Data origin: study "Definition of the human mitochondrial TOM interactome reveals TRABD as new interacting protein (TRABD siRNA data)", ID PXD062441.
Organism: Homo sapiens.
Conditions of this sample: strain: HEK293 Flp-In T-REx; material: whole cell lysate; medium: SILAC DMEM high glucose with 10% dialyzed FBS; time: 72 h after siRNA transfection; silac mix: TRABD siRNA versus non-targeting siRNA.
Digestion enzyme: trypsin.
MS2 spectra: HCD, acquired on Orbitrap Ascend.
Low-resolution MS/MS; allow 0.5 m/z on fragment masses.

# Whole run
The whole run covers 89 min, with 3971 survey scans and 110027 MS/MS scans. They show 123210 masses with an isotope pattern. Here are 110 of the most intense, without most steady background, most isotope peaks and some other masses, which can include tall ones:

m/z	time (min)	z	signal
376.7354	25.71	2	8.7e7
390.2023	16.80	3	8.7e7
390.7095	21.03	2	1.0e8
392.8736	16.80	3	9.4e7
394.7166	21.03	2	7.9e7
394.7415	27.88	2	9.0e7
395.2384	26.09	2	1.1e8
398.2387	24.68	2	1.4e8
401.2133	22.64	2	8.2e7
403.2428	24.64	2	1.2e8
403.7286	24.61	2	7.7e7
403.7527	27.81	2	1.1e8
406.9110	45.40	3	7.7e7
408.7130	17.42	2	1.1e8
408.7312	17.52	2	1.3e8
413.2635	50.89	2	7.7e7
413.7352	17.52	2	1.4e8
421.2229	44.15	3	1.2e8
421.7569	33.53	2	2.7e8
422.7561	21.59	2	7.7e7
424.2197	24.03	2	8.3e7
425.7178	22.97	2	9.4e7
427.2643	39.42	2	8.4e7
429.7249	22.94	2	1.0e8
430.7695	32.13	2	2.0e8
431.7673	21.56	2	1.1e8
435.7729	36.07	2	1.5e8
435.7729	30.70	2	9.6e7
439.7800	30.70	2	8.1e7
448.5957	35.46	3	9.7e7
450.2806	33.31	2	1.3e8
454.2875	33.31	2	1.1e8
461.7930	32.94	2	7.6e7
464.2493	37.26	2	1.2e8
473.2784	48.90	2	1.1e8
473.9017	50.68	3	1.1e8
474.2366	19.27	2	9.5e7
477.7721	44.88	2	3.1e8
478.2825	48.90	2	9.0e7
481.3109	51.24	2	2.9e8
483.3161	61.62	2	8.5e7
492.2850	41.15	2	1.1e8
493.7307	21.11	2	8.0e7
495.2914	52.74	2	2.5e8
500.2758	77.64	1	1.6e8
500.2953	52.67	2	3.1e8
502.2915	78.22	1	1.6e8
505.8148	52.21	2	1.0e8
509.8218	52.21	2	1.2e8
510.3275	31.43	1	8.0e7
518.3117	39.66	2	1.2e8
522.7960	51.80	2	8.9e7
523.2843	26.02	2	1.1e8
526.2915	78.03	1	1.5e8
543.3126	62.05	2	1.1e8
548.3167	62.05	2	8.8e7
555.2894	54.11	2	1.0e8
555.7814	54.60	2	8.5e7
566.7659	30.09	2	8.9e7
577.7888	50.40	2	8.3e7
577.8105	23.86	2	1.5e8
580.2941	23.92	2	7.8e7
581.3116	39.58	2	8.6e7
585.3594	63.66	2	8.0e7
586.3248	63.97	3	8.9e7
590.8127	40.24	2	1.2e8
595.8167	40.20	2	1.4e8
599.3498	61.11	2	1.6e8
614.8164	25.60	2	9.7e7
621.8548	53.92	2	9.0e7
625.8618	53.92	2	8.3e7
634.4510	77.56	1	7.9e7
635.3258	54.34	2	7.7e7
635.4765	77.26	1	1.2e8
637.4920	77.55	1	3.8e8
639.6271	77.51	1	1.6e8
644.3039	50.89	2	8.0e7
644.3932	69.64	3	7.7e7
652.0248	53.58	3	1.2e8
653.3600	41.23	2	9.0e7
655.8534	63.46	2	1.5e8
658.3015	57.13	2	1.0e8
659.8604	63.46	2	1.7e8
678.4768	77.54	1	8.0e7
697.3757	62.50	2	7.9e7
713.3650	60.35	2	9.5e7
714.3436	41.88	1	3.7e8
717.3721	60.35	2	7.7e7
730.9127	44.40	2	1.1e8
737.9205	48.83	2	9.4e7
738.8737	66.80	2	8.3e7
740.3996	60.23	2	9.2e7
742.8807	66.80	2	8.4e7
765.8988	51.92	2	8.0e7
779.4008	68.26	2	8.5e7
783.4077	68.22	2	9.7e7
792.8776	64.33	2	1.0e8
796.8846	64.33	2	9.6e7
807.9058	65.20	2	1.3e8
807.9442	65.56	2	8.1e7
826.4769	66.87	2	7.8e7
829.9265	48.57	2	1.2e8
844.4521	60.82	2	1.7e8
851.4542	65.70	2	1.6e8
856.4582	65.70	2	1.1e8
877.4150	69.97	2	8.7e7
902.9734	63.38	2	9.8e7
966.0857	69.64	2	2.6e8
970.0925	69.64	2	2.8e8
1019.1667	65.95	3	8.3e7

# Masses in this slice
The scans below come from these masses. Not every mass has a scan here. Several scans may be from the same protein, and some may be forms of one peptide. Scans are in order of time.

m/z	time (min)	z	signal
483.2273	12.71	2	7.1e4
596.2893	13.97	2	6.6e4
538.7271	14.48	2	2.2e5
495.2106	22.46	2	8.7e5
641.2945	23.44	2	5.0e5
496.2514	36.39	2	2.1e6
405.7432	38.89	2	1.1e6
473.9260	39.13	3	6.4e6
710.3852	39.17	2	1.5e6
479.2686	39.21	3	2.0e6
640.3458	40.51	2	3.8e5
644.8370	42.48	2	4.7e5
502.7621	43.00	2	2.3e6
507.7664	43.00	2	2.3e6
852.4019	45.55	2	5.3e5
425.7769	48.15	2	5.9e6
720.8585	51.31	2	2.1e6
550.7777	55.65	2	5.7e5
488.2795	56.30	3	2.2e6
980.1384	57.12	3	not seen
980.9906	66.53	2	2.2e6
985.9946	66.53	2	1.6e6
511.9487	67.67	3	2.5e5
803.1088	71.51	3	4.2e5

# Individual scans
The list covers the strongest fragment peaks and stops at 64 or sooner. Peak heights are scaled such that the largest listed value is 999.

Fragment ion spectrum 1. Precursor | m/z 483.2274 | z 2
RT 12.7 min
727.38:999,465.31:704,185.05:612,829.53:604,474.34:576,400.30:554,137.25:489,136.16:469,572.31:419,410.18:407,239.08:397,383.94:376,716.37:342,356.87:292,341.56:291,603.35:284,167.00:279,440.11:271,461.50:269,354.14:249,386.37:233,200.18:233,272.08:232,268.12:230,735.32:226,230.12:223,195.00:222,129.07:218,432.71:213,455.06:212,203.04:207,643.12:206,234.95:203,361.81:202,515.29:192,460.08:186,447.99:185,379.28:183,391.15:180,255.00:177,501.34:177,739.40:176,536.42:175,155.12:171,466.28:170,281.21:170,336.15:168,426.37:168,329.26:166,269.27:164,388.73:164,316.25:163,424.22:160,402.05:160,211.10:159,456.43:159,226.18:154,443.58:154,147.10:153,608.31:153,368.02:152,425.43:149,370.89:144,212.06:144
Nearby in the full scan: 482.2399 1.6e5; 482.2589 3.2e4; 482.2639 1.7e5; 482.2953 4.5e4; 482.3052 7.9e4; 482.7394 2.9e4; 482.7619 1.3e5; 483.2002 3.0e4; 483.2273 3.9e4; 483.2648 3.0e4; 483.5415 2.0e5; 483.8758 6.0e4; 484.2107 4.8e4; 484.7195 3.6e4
Annotation:
ion	m/z
y1	185.05
y3	402.05
y4	501.34
y6	727.38
y7++	432.71
b2	239.08
b3	336.15
b4	465.31
a2	211.10
prec-H2O++	474.34
b4 iso1	466.28
Plausible peptides: {"THPEVC(cam)GR(+10)": "secure"}

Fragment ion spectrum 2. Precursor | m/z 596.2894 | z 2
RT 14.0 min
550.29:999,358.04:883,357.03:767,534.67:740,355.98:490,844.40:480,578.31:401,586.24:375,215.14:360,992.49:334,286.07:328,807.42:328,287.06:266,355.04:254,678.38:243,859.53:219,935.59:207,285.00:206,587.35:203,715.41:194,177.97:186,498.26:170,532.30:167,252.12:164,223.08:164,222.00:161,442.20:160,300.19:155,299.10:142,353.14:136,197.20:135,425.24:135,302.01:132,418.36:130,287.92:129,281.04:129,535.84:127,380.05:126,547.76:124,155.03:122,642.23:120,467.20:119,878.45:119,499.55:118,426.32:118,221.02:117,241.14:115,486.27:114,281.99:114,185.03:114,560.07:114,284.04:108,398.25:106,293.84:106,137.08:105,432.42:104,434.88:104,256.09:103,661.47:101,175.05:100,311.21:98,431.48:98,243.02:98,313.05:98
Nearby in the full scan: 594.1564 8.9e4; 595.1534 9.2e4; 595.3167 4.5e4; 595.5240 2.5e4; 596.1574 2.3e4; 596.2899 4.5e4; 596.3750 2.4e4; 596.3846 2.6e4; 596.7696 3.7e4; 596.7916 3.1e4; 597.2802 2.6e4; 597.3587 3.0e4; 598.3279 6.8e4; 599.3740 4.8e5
Annotation:
ion	m/z
y1	185.03
y3	299.10
y6	550.29
y7	678.38
y8	807.42
y9	878.45
y10	935.59
y11	992.49
b8	642.23
a7	486.27
y6-H2O or y12++	532.30
Plausible peptides: {"GAAGGAEQPGPGGR(+10)": "secure"}

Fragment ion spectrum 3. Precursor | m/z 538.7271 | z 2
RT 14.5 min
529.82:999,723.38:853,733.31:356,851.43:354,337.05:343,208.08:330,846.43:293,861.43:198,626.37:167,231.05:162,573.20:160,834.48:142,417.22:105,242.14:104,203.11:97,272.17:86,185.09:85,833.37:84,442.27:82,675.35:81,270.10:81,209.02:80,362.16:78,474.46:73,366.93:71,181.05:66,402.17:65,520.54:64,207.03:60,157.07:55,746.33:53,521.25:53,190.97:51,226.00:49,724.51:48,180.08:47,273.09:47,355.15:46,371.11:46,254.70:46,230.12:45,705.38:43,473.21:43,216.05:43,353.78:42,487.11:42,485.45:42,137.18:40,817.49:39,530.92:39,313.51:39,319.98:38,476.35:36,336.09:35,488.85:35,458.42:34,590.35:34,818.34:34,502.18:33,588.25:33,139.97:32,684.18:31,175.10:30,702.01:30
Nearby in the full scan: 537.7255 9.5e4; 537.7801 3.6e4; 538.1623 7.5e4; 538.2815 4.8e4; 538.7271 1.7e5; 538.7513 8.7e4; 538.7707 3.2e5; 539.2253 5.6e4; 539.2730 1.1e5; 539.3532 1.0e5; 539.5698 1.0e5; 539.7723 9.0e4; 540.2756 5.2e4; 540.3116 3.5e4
Annotation:
ion	m/z
y1	185.09
y2	242.14
y3	402.17
y5	573.20
y6	733.31
y7	846.43
b2	231.05
b6	675.35
a2	203.11
prec-H2O++	529.82
Plausible peptides: {"TELC(cam)GNC(cam)GR(+10)": "secure"}

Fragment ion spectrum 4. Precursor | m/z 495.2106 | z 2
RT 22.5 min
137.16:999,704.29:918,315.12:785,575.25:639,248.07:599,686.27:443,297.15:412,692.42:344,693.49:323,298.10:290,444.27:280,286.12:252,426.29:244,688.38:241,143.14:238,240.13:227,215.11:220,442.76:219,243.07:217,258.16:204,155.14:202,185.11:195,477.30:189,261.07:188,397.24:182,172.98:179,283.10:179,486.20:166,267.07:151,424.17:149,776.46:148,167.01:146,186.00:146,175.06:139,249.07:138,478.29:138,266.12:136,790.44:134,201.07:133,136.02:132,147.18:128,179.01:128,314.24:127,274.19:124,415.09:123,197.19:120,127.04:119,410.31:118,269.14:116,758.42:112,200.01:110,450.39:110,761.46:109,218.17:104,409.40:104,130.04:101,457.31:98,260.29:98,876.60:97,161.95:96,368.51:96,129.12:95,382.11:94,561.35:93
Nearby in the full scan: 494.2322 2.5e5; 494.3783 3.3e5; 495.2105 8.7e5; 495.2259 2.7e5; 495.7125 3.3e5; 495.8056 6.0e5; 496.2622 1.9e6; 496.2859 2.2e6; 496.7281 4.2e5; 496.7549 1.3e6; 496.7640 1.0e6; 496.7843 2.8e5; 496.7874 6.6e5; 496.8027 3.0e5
Annotation:
ion	m/z
y1	179.01
y2	315.12
y3	444.27
y4	575.25
y5	704.29
y6++	409.40
b2	172.98
b3	286.12
b4	415.09
y2-H2O	297.15
b2-H2O	155.14
a3	258.16
prec-H2O++	486.20
Plausible peptides: {"DGLEMEK(+8)C(cam)": "secure"}

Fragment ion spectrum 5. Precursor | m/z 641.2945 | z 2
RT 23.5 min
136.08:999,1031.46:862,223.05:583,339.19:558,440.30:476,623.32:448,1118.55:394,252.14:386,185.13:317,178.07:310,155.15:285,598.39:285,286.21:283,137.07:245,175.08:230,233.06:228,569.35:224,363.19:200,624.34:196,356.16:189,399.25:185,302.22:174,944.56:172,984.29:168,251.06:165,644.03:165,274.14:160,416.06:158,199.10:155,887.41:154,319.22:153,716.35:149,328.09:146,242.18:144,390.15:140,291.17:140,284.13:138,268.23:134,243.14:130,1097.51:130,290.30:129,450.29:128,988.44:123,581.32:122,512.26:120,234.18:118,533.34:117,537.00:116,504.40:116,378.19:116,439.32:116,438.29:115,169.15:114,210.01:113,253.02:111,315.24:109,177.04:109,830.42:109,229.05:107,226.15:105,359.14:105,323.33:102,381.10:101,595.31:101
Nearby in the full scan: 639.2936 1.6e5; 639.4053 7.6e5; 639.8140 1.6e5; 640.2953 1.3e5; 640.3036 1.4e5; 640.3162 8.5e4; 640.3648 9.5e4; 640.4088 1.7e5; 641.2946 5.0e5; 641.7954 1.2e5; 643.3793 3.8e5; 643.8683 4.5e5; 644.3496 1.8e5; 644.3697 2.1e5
Annotation:
ion	m/z
y1	155.15
y2	242.18
y3	339.19
y4	440.30
y5	569.35
y6	716.35
y7	830.42
y8	887.41
y9	944.56
y10	1031.46
y11	1118.55
b2	251.06
b2-H2O	233.06
a2	223.05
Plausible peptides: {"YSSGGNFETPSK(+8)": "secure"}

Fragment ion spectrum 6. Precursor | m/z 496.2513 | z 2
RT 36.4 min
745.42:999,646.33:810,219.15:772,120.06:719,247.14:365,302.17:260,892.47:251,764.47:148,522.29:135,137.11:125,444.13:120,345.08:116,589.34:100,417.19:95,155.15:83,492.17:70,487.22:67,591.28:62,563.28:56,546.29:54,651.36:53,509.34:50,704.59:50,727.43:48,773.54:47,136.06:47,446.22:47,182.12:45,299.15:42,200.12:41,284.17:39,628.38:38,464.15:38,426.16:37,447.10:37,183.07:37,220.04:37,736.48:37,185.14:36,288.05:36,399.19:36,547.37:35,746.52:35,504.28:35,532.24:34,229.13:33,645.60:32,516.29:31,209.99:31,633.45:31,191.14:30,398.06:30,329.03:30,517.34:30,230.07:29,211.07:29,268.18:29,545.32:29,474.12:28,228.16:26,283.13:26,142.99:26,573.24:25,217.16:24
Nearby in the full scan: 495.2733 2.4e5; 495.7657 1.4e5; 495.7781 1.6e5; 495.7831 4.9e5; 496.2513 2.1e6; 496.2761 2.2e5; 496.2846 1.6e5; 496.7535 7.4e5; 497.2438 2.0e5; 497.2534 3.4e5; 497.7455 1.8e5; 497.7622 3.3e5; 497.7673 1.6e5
Annotation:
ion	m/z
y1	155.15
y2	302.17
y3	417.19
y4	532.24
y5	589.34
y6	646.33
y7	745.42
y8	892.47
b2	247.14
y1-H2O	137.11
y2-H2O	284.17
y3-H2O	399.19
y6-H2O	628.38
y7-H2O	727.43
b2-H2O	229.13
a2	219.15
immonium F	120.06
y7 iso1	746.52
Plausible peptides: {"VFVGGDDFK(+8)": "secure"}

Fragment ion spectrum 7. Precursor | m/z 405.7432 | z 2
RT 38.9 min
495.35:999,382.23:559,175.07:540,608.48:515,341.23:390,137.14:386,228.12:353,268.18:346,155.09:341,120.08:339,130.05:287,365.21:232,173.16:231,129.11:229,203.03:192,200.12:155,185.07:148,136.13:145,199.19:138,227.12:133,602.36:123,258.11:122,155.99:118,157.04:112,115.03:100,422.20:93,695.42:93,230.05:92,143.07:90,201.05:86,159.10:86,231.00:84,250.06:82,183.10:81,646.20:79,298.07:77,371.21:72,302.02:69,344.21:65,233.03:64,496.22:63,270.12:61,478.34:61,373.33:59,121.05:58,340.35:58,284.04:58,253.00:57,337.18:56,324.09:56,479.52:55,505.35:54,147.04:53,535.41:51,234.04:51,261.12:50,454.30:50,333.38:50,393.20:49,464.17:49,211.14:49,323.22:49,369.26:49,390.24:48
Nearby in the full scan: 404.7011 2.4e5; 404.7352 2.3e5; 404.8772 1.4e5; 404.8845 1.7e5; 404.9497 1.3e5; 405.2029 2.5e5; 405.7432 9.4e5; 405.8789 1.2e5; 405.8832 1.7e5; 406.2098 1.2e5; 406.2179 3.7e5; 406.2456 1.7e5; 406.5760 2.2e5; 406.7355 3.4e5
Annotation:
ion	m/z
y1	155.09
y2	268.18
y3	382.23
y4	495.35
y5	608.48
y6	695.42
b2	203.03
y1-H2O	137.14
y3-NH3	365.21
y4-NH3	478.34
b2-H2O	185.07
b3-H2O	298.07
a2	175.07
y4 iso1	496.22
Plausible peptides: {"DSLINLK(+8)": "secure"}

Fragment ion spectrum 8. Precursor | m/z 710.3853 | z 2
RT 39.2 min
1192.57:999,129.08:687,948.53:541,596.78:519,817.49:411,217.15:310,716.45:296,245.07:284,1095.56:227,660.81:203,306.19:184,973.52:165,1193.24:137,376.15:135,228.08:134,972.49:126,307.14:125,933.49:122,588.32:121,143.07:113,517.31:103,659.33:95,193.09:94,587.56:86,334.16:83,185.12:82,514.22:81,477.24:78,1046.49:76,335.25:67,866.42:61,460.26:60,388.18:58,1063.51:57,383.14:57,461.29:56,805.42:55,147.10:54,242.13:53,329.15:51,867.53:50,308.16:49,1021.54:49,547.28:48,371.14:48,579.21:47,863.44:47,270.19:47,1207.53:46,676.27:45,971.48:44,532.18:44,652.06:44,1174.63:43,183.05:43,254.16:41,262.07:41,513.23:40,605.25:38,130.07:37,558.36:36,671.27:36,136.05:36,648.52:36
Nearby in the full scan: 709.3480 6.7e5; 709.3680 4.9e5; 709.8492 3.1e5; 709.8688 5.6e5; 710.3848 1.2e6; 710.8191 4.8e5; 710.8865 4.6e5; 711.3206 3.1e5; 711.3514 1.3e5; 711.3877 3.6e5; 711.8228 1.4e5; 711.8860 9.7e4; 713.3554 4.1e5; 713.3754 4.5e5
Annotation:
ion	m/z
y1	147.10
y3	388.18
y4	517.31
y5	588.32
y6	659.33
y7	716.45
y8	817.49
y9	948.53
y10	1095.56
y11	1192.57
y11++	596.78
y12++	660.81
b2	228.08
y1-H2O	129.08
y2-H2O	242.13
y11-H2O	1174.63
Plausible peptides: {"VKPFMTGAAEQIK": "secure"}

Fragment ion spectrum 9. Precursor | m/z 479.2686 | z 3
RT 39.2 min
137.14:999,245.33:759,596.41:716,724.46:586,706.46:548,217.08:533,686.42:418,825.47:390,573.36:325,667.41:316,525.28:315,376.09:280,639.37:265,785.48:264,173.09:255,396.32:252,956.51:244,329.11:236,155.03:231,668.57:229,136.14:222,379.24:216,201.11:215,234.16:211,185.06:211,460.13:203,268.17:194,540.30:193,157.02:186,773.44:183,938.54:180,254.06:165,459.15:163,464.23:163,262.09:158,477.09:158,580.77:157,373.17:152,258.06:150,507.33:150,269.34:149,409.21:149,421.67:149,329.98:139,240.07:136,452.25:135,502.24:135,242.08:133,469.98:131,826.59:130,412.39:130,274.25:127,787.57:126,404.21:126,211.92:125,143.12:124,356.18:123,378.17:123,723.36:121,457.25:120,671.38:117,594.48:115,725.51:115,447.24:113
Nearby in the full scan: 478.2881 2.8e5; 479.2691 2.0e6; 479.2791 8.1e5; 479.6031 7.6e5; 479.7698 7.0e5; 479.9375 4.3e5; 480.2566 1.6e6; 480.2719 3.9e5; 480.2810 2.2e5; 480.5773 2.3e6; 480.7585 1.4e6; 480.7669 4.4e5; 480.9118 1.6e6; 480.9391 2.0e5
Annotation:
ion	m/z
y1	155.03
y2	268.17
y3	396.32
y4	525.28
y5	596.41
y6	667.41
y7	724.46
y8	825.47
y9	956.51
y1-H2O	137.14
y3-NH3	379.24
y4-H2O	507.33
y7 iso1	725.51
y8 iso1	826.59
Plausible peptides: {"VK(+8)PFMTGAAEQIK(+8)": "secure"}

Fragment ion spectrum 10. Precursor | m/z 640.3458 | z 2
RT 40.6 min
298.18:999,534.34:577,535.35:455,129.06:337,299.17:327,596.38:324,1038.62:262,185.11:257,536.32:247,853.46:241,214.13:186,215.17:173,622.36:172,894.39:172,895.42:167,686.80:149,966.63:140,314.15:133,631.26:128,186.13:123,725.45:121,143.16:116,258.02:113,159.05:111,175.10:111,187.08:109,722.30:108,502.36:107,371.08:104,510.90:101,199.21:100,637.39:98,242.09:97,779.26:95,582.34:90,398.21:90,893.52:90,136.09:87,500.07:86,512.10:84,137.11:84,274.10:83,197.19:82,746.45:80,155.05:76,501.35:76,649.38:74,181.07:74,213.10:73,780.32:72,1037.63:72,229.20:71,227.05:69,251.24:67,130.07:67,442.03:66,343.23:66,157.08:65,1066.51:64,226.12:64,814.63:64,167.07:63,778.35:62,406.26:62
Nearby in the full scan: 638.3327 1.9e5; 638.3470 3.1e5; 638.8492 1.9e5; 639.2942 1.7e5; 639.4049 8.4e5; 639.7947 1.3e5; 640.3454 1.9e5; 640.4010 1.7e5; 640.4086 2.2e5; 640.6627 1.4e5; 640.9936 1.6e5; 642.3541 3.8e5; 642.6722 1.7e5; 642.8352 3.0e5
Annotation:
ion	m/z
y1	185.11
y2	242.09
y6	596.38
y7	725.45
y8	853.46
y9	966.63
b2	215.17
b3	314.15
b10	1038.62
y1-H2O	167.07
b2-H2O	197.19
prec-H2O++	631.26
Plausible peptides: {"VDVIQEPGLSGR(+10)": "secure"}

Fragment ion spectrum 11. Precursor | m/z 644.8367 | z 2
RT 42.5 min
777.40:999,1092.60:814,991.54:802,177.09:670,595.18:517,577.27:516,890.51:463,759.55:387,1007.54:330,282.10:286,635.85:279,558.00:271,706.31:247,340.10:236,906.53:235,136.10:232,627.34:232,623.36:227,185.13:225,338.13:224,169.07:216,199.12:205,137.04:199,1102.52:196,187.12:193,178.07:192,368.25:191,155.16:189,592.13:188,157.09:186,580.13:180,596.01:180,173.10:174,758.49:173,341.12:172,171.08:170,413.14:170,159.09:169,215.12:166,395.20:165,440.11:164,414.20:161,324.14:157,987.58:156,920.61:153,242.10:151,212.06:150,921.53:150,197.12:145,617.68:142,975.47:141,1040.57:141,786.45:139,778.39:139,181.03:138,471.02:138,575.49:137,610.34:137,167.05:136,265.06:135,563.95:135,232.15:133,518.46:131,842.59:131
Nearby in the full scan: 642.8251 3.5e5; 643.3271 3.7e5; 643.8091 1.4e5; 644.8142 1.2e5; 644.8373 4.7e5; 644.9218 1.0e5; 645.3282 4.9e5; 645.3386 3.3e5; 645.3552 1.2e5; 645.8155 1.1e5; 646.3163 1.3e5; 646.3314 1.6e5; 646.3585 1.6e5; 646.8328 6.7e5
Annotation:
ion	m/z
y1	155.16
y4	577.27
y5	706.31
y6	777.40
y7	890.51
y8	991.54
y9	1092.60
y10++	595.18
b2	197.12
a2	169.07
a9	1007.54
prec-H2O++	635.85
immonium Y	136.10
y6 iso1	778.39
Plausible peptides: {"VPTTLAEYC(cam)VK(+8)": "secure"}

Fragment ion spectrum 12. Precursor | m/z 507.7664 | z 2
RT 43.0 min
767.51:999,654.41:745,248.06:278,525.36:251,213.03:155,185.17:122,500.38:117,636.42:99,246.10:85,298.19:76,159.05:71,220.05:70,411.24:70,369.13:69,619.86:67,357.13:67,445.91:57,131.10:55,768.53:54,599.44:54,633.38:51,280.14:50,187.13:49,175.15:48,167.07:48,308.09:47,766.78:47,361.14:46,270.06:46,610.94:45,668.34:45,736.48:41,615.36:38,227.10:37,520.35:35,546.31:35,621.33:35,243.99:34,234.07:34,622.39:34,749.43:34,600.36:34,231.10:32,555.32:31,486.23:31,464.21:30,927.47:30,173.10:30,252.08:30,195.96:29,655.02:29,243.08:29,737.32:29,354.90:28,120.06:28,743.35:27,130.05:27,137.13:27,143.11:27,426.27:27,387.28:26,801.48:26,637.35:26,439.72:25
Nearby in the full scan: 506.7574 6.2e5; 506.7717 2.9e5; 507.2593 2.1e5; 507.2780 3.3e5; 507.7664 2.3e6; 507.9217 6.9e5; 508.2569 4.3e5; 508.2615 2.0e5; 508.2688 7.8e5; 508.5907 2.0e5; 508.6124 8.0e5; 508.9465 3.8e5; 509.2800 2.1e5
Annotation:
ion	m/z
y1	185.17
y2	298.19
y3	411.24
y4	525.36
y5	654.41
y6	767.51
y7	927.47
b2	248.06
b3	361.14
y5-H2O	636.42
y6-H2O	749.43
a2	220.05
y6 iso1	768.53
Plausible peptides: {"SC(cam)IENILR(+10)": "secure"}

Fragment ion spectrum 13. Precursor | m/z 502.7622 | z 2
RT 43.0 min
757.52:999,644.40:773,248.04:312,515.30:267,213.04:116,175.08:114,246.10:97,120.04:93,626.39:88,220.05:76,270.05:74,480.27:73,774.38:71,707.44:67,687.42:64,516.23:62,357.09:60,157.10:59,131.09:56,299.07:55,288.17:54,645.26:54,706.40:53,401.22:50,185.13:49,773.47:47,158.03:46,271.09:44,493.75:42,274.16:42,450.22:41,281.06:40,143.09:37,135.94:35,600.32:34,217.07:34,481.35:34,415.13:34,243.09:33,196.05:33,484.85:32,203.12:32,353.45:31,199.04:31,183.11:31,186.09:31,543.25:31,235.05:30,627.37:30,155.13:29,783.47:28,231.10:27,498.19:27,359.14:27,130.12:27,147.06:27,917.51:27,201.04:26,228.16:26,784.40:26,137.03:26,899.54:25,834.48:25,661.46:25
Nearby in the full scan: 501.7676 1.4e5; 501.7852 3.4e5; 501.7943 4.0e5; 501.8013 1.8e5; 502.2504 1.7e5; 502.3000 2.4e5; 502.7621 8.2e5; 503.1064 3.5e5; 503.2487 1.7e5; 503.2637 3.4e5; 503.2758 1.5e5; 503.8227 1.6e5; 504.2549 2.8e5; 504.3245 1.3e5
Against scan 12, the neutral mass is about 10.01 Da lighter. Shared peaks include scan 12's b2. Shifted by that mass: scan 12's y1 to 175.08, y2 to 288.17, y3 to 401.22, y4 to 515.30, y5 to 644.40.
Annotation:
ion	m/z
y1	175.08
y2	288.17
y3	401.22
y4	515.30
y5	644.40
y6	757.52
y7	917.51
b2	248.04
y1-H2O	157.10
y5-H2O	626.39
y7-H2O	899.54
a2	220.05
y4 iso1	516.23
y5 iso1	645.26
Plausible peptides: {"SC(cam)IENILR": "secure"}

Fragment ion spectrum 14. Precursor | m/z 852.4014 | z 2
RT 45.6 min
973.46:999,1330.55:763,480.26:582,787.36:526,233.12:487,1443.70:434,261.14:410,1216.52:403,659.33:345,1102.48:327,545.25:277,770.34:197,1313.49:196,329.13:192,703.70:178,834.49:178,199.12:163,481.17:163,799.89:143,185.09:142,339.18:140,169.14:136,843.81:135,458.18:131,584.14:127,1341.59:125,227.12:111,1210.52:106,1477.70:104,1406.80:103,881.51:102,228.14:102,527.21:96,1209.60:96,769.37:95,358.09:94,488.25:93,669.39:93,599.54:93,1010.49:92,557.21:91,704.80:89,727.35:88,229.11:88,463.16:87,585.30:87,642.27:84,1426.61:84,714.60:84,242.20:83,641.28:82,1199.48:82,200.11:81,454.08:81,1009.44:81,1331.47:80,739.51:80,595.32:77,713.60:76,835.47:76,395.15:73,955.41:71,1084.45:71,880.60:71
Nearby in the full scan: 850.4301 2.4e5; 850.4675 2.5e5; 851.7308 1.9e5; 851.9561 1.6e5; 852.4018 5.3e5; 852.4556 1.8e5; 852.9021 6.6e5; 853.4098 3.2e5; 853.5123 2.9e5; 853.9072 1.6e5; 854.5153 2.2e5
Annotation:
ion	m/z
y1	185.09
y2	242.20
y3	329.13
y4	458.18
y5	545.25
y6	659.33
y7	787.36
y8	973.46
y9	1102.48
y10	1216.52
y11	1330.55
y12	1443.70
b2	261.14
b4	488.25
y5-H2O	527.21
y6-H2O	641.28
y6-NH3	642.27
y7-H2O	769.37
y7-NH3	770.34
y8-H2O	955.41
y9-H2O	1084.45
y10-NH3	1199.48
y11-NH3	1313.49
y12-NH3	1426.61
a2	233.12
y11 iso1	1331.47
Plausible peptides: {"IFINNEWQNSESGR(+10)": "secure"}

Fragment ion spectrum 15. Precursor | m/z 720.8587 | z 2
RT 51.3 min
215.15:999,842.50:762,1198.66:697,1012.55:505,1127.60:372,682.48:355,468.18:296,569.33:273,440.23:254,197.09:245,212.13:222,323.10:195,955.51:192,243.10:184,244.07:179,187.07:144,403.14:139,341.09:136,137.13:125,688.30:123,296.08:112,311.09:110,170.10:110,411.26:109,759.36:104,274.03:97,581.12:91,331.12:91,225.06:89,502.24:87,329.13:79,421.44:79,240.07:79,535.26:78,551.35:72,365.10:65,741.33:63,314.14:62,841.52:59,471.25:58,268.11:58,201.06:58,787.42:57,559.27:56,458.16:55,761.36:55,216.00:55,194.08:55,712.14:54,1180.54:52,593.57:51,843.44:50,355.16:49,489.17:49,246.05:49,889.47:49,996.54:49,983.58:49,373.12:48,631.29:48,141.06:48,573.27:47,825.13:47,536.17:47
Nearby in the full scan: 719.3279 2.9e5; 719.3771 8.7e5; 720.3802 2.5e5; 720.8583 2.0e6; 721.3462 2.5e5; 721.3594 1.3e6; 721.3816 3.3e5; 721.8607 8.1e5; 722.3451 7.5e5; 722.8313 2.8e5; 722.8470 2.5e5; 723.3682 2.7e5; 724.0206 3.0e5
Annotation:
ion	m/z
y2	212.13
y3	341.09
y4	440.23
y5	569.33
y6	682.48
y7	842.50
y8	955.51
y9	1012.55
y10	1127.60
y11	1198.66
b2	243.10
b3	314.14
b7	759.36
y1-H2O	137.13
y2-H2O	194.08
y5-H2O	551.35
y11-H2O	1180.54
b2-H2O	225.06
b3-H2O	296.08
b4-H2O	411.26
b5-H2O	468.18
b7-H2O	741.33
b9-H2O	983.58
a2	215.15
a5	458.16
y7 iso1	843.44
Plausible peptides: {"EIADGLC(cam)LEVEGK(+8)": "secure"}

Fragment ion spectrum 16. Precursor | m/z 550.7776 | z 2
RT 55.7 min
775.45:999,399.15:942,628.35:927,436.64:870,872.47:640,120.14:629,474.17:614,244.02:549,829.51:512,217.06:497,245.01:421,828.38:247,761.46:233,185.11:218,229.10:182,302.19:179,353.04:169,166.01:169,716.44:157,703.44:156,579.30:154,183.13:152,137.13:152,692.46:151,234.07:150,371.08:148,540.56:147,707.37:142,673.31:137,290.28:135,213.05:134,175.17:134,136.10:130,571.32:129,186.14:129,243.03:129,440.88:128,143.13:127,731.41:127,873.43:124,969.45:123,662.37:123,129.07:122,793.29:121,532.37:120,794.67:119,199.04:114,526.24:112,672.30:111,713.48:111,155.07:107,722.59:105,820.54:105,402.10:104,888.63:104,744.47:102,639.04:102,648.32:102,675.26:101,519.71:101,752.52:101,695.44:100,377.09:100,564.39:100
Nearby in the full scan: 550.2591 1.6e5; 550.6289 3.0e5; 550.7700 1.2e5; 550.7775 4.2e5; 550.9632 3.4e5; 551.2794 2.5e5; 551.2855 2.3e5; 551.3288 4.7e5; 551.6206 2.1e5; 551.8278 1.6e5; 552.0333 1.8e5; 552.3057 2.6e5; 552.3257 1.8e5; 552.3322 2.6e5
Annotation:
ion	m/z
y1	155.07
y2	302.19
y3	399.15
y5	571.32
y6	628.35
y7	775.45
y8	872.47
y8++	436.64
b2	229.10
y1-H2O	137.13
y9-H2O	969.45
immonium F	120.14
y8 iso1	873.43
Plausible peptides: {"IDPFGGDPFK(+8)": "secure"}

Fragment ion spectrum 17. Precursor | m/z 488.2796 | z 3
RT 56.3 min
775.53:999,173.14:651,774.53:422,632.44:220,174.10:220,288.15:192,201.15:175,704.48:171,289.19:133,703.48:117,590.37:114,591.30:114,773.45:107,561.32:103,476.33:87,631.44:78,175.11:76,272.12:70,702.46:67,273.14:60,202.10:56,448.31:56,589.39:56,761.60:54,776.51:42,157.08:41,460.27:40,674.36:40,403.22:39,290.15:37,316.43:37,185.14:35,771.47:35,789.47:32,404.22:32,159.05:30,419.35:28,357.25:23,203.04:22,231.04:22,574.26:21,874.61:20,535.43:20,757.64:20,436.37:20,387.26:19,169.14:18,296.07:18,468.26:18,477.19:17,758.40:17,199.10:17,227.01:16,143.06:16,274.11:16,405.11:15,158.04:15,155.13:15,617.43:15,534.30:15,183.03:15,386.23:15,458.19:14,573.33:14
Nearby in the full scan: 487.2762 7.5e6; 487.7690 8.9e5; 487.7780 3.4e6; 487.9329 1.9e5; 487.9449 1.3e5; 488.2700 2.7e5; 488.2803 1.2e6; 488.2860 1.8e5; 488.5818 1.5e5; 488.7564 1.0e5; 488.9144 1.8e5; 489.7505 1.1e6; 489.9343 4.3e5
Annotation:
ion	m/z
y1	185.14
y3	403.22
y4	460.27
y5	561.32
y6	674.36
b4	476.33
b6	702.46
b7	789.47
b7-H2O	771.47
b4 iso1	477.19
Plausible peptides: {"R(+10)LPVPESITGFAR(+10)": "favoured"}

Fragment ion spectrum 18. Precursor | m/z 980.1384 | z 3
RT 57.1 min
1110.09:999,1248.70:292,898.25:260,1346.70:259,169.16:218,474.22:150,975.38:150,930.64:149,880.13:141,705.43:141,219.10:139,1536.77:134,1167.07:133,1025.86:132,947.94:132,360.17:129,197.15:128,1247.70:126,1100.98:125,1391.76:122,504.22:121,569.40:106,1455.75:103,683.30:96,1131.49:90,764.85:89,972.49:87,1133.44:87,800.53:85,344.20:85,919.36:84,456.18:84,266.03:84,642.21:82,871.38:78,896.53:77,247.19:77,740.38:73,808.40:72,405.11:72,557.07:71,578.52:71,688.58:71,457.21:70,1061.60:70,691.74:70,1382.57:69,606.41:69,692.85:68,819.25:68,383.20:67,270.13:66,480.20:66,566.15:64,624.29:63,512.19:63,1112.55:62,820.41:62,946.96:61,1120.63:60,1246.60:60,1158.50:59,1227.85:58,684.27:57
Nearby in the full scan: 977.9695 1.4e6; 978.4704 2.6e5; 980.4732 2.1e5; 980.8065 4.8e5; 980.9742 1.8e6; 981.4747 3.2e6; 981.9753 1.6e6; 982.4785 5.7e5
Annotation:
ion	m/z
y2	270.13
y3	383.20
y5	569.40
y6	705.43
y11	1247.70
y11++	624.29
y13	1536.77
y16++	946.96
y17++	975.38
y18++	1025.86
y19++	1061.60
y20++	1110.09
y21++	1167.07
y22++	1248.70
y24++	1346.70
y24+++	898.25
b2	247.19
b3	344.20
b5	606.41
y4-H2O	480.20
y10-NH3	1131.49
b7-NH3	800.53
b8-NH3	871.38
b9-NH3	972.49
a2	219.10
Plausible peptides: {"VFPVYNPATGEQVC(cam)EVQEADK(+8)ADIDK(+8)": "secure"}

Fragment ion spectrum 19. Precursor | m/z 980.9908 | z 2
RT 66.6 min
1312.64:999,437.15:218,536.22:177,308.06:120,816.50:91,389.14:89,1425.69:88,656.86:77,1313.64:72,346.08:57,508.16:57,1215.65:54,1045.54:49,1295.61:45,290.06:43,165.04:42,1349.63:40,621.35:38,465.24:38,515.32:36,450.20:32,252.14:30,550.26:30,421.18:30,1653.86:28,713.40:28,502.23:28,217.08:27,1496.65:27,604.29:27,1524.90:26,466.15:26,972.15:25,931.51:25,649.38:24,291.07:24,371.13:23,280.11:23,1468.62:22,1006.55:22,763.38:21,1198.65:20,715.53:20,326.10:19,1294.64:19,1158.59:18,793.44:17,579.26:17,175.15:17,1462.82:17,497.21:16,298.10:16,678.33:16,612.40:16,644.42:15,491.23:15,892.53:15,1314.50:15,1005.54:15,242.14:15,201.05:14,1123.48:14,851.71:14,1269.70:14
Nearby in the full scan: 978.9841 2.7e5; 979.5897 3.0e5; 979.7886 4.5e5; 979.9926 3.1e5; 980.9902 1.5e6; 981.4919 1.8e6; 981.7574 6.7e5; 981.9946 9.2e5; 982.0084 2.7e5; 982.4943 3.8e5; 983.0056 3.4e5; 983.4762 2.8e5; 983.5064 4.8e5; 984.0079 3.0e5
Annotation:
ion	m/z
y1	175.15
y4	515.32
y5	644.42
y7	816.50
y8	931.51
y9	1045.54
y11	1215.65
y12	1312.64
y12++	656.86
y13	1425.69
y13++	713.40
y14	1524.90
y15	1653.86
b2	308.06
b3	437.15
b4	536.22
b5	649.38
y12-H2O	1294.64
y12-NH3	1295.61
b2-H2O	290.06
a2	280.11
a4	508.16
a5	621.35
prec-H2O++	972.15
y12 iso1	1313.64
Plausible peptides: {"FC(cam)EVIPGLNDTAENLLR": "secure"}

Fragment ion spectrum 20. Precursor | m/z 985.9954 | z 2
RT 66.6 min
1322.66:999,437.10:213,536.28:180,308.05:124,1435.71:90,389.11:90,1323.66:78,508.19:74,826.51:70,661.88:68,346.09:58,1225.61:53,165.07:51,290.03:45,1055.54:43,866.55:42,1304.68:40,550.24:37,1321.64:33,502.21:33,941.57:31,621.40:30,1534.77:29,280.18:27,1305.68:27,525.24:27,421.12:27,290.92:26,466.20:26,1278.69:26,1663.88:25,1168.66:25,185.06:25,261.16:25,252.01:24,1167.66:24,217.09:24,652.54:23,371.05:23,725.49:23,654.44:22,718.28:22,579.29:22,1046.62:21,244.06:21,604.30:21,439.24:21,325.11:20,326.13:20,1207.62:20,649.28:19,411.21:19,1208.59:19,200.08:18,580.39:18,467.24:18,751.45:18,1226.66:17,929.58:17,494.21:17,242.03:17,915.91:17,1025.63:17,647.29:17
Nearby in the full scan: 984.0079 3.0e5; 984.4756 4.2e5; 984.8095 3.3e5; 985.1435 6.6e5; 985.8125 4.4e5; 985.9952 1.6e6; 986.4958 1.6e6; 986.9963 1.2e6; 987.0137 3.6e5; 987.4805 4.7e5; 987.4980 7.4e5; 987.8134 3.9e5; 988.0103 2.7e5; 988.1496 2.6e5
Relative to scan 19, the neutral mass is about 10.01 Da heavier. Recurring here: that scan's b2, b3, b4 and b5. Shifted by that mass: scan 19's y1 to 185.06, y4 to 525.24, y5 to 654.44, y7 to 826.51, y8 to 941.57.
Annotation:
ion	m/z
y1	185.06
y3	411.21
y4	525.24
y5	654.44
y6	725.49
y7	826.51
y8	941.57
y9	1055.54
y10	1168.66
y11	1225.61
y12	1322.66
y12++	661.88
y13	1435.71
y14	1534.77
y15	1663.88
b2	308.05
b3	437.10
b4	536.28
b5	649.28
y11-H2O	1207.62
y11-H2O++	604.30
y12-H2O	1304.68
b2-H2O	290.03
a5	621.40
a6	718.28
y11 iso1	1226.66
y12 iso1	1323.66
Plausible peptides: {"FC(cam)EVIPGLNDTAENLLR(+10)": "secure"}

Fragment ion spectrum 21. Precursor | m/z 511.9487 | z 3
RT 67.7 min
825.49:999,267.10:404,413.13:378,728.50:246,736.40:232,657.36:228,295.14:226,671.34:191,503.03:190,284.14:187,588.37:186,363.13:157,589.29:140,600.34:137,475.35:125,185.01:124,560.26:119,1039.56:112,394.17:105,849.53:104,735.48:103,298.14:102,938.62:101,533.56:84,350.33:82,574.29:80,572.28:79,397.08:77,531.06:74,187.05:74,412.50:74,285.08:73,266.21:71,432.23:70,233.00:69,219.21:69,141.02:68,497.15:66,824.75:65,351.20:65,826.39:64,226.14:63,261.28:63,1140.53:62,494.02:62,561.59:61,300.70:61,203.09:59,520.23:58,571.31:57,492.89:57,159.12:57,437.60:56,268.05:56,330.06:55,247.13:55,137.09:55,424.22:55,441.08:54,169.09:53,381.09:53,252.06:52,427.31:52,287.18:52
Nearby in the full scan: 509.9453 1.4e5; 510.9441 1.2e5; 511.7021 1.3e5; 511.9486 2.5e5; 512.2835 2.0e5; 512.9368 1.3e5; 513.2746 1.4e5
Annotation:
ion	m/z
y2	226.14
y3	363.13
y5	657.36
y6	728.50
y7	825.49
y7++	413.13
y8	938.62
y9	1039.56
y9++	520.23
y10	1140.53
b2	295.14
b3	394.17
y1-H2O	137.09
a2	267.10
a8	849.53
y7 iso1	826.39
Plausible peptides: {"FFVTTLPAFFHAK(+8)": "secure"}

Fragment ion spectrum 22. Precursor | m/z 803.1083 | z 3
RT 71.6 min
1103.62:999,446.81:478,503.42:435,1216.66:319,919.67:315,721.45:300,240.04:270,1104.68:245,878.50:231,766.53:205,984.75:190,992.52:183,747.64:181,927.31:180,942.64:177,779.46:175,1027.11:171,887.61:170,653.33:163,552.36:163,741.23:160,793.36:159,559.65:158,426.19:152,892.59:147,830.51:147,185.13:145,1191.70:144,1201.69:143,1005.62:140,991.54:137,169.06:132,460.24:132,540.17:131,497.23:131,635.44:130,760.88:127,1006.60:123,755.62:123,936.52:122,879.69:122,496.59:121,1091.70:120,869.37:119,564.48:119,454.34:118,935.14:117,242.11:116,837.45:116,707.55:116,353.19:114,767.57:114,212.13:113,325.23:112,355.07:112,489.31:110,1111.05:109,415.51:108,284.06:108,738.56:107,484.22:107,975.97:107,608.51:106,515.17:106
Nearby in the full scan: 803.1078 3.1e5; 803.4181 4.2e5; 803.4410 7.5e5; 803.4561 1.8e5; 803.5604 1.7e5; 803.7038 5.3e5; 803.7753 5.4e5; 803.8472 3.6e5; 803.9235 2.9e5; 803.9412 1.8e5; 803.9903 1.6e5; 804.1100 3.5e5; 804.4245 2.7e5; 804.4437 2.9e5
Annotation:
ion	m/z
y6	721.45
y8	919.67
y8++	460.24
y9	1006.60
y10	1103.62
y10++	552.36
y11	1216.66
y17++	935.14
y18++	991.54
y19++	1027.11
y21++	1111.05
b3	284.06
b4	355.07
b5	426.19
b12	1191.70
b16++	793.36
b18++	892.59
b2-H2O	169.06
b13++ or b7-NH3	653.33
b8 or y21+++	741.23
y10 iso1	1104.68
Plausible peptides: {"ADPAALMASLHLLPSPTPNLEIK(+8)": "secure"}

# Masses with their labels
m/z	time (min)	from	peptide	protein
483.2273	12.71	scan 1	THPEVC(cam)GR(+10)	TRAFD1
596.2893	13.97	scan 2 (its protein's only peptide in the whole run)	GAAGGAEQPGPGGR(+10)	PCYT2 (rests on one peptide)
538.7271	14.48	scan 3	TELC(cam)GNC(cam)GR(+10)	TRAFD1
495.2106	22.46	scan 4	DGLEMEK(+8)C(cam)	TPT1
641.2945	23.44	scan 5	YSSGGNFETPSK(+8)	OCLN
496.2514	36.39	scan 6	VFVGGDDFK(+8)	ISYNA1
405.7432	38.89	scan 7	DSLINLK(+8)	CISD2
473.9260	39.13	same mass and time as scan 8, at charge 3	VKPFMTGAAEQIK	TPT1 (or a close relative)
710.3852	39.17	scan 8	VKPFMTGAAEQIK	TPT1 (or a close relative)
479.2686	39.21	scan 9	VK(+8)PFMTGAAEQIK(+8)	TPT1 (or a close relative)
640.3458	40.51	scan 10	VDVIQEPGLSGR(+10)	TMX4
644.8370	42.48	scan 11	VPTTLAEYC(cam)VK(+8)	CDC34
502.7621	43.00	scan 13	SC(cam)IENILR	ISYNA1
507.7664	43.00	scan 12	SC(cam)IENILR(+10)	ISYNA1
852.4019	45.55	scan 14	IFINNEWQNSESGR(+10)	ALDH1A2
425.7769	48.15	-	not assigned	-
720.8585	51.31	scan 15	EIADGLC(cam)LEVEGK(+8)	TPT1
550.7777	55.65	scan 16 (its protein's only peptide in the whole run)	IDPFGGDPFK(+8)	EPS15 (rests on one peptide)
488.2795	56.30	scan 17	R(+10)LPVPESITGFAR(+10) (uncertain)	CISD2, if the peptide is right
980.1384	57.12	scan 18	VFPVYNPATGEQVC(cam)EVQEADK(+8)ADIDK(+8)	ALDH1A2
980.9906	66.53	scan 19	FC(cam)EVIPGLNDTAENLLR	ISYNA1
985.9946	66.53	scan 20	FC(cam)EVIPGLNDTAENLLR(+10)	ISYNA1
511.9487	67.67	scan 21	FFVTTLPAFFHAK(+8)	TMX4
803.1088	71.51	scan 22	ADPAALMASLHLLPSPTPNLEIK(+8)	ALDH1A2

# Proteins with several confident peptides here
- Scans 1 and 3: 2 peptides of TRAF-type zinc finger domain-containing protein 1 (TRAFD1, O14545). These scans cover residues 113-121 and 130-137 of its 582 residues.
- Scans 4, 8, 9 and 15: 3 peptides of Translationally-controlled tumor protein (TPT1, P13693). These scans cover residues 22-34, 111-123 and 165-172 of its 172 residues. 1 of the peptides could also come from a close relative.
- Scans 6, 12, 13, 19 and 20: 3 peptides of Inositol-3-phosphate synthase 1 (ISYNA1, Q9NPH2). These scans cover residues 234-250, 297-305 and 484-491 of its 558 residues.
- Scans 10 and 21: 2 peptides of Thioredoxin-related transmembrane protein 4 (TMX4, Q9H1E5). These scans cover residues 91-115 of its 349 residues.
- Scans 14, 18 and 22: 3 peptides of Retinal dehydrogenase 2 (ALDH1A2, O94788). These scans cover residues 14-36 and 40-79 of its 518 residues.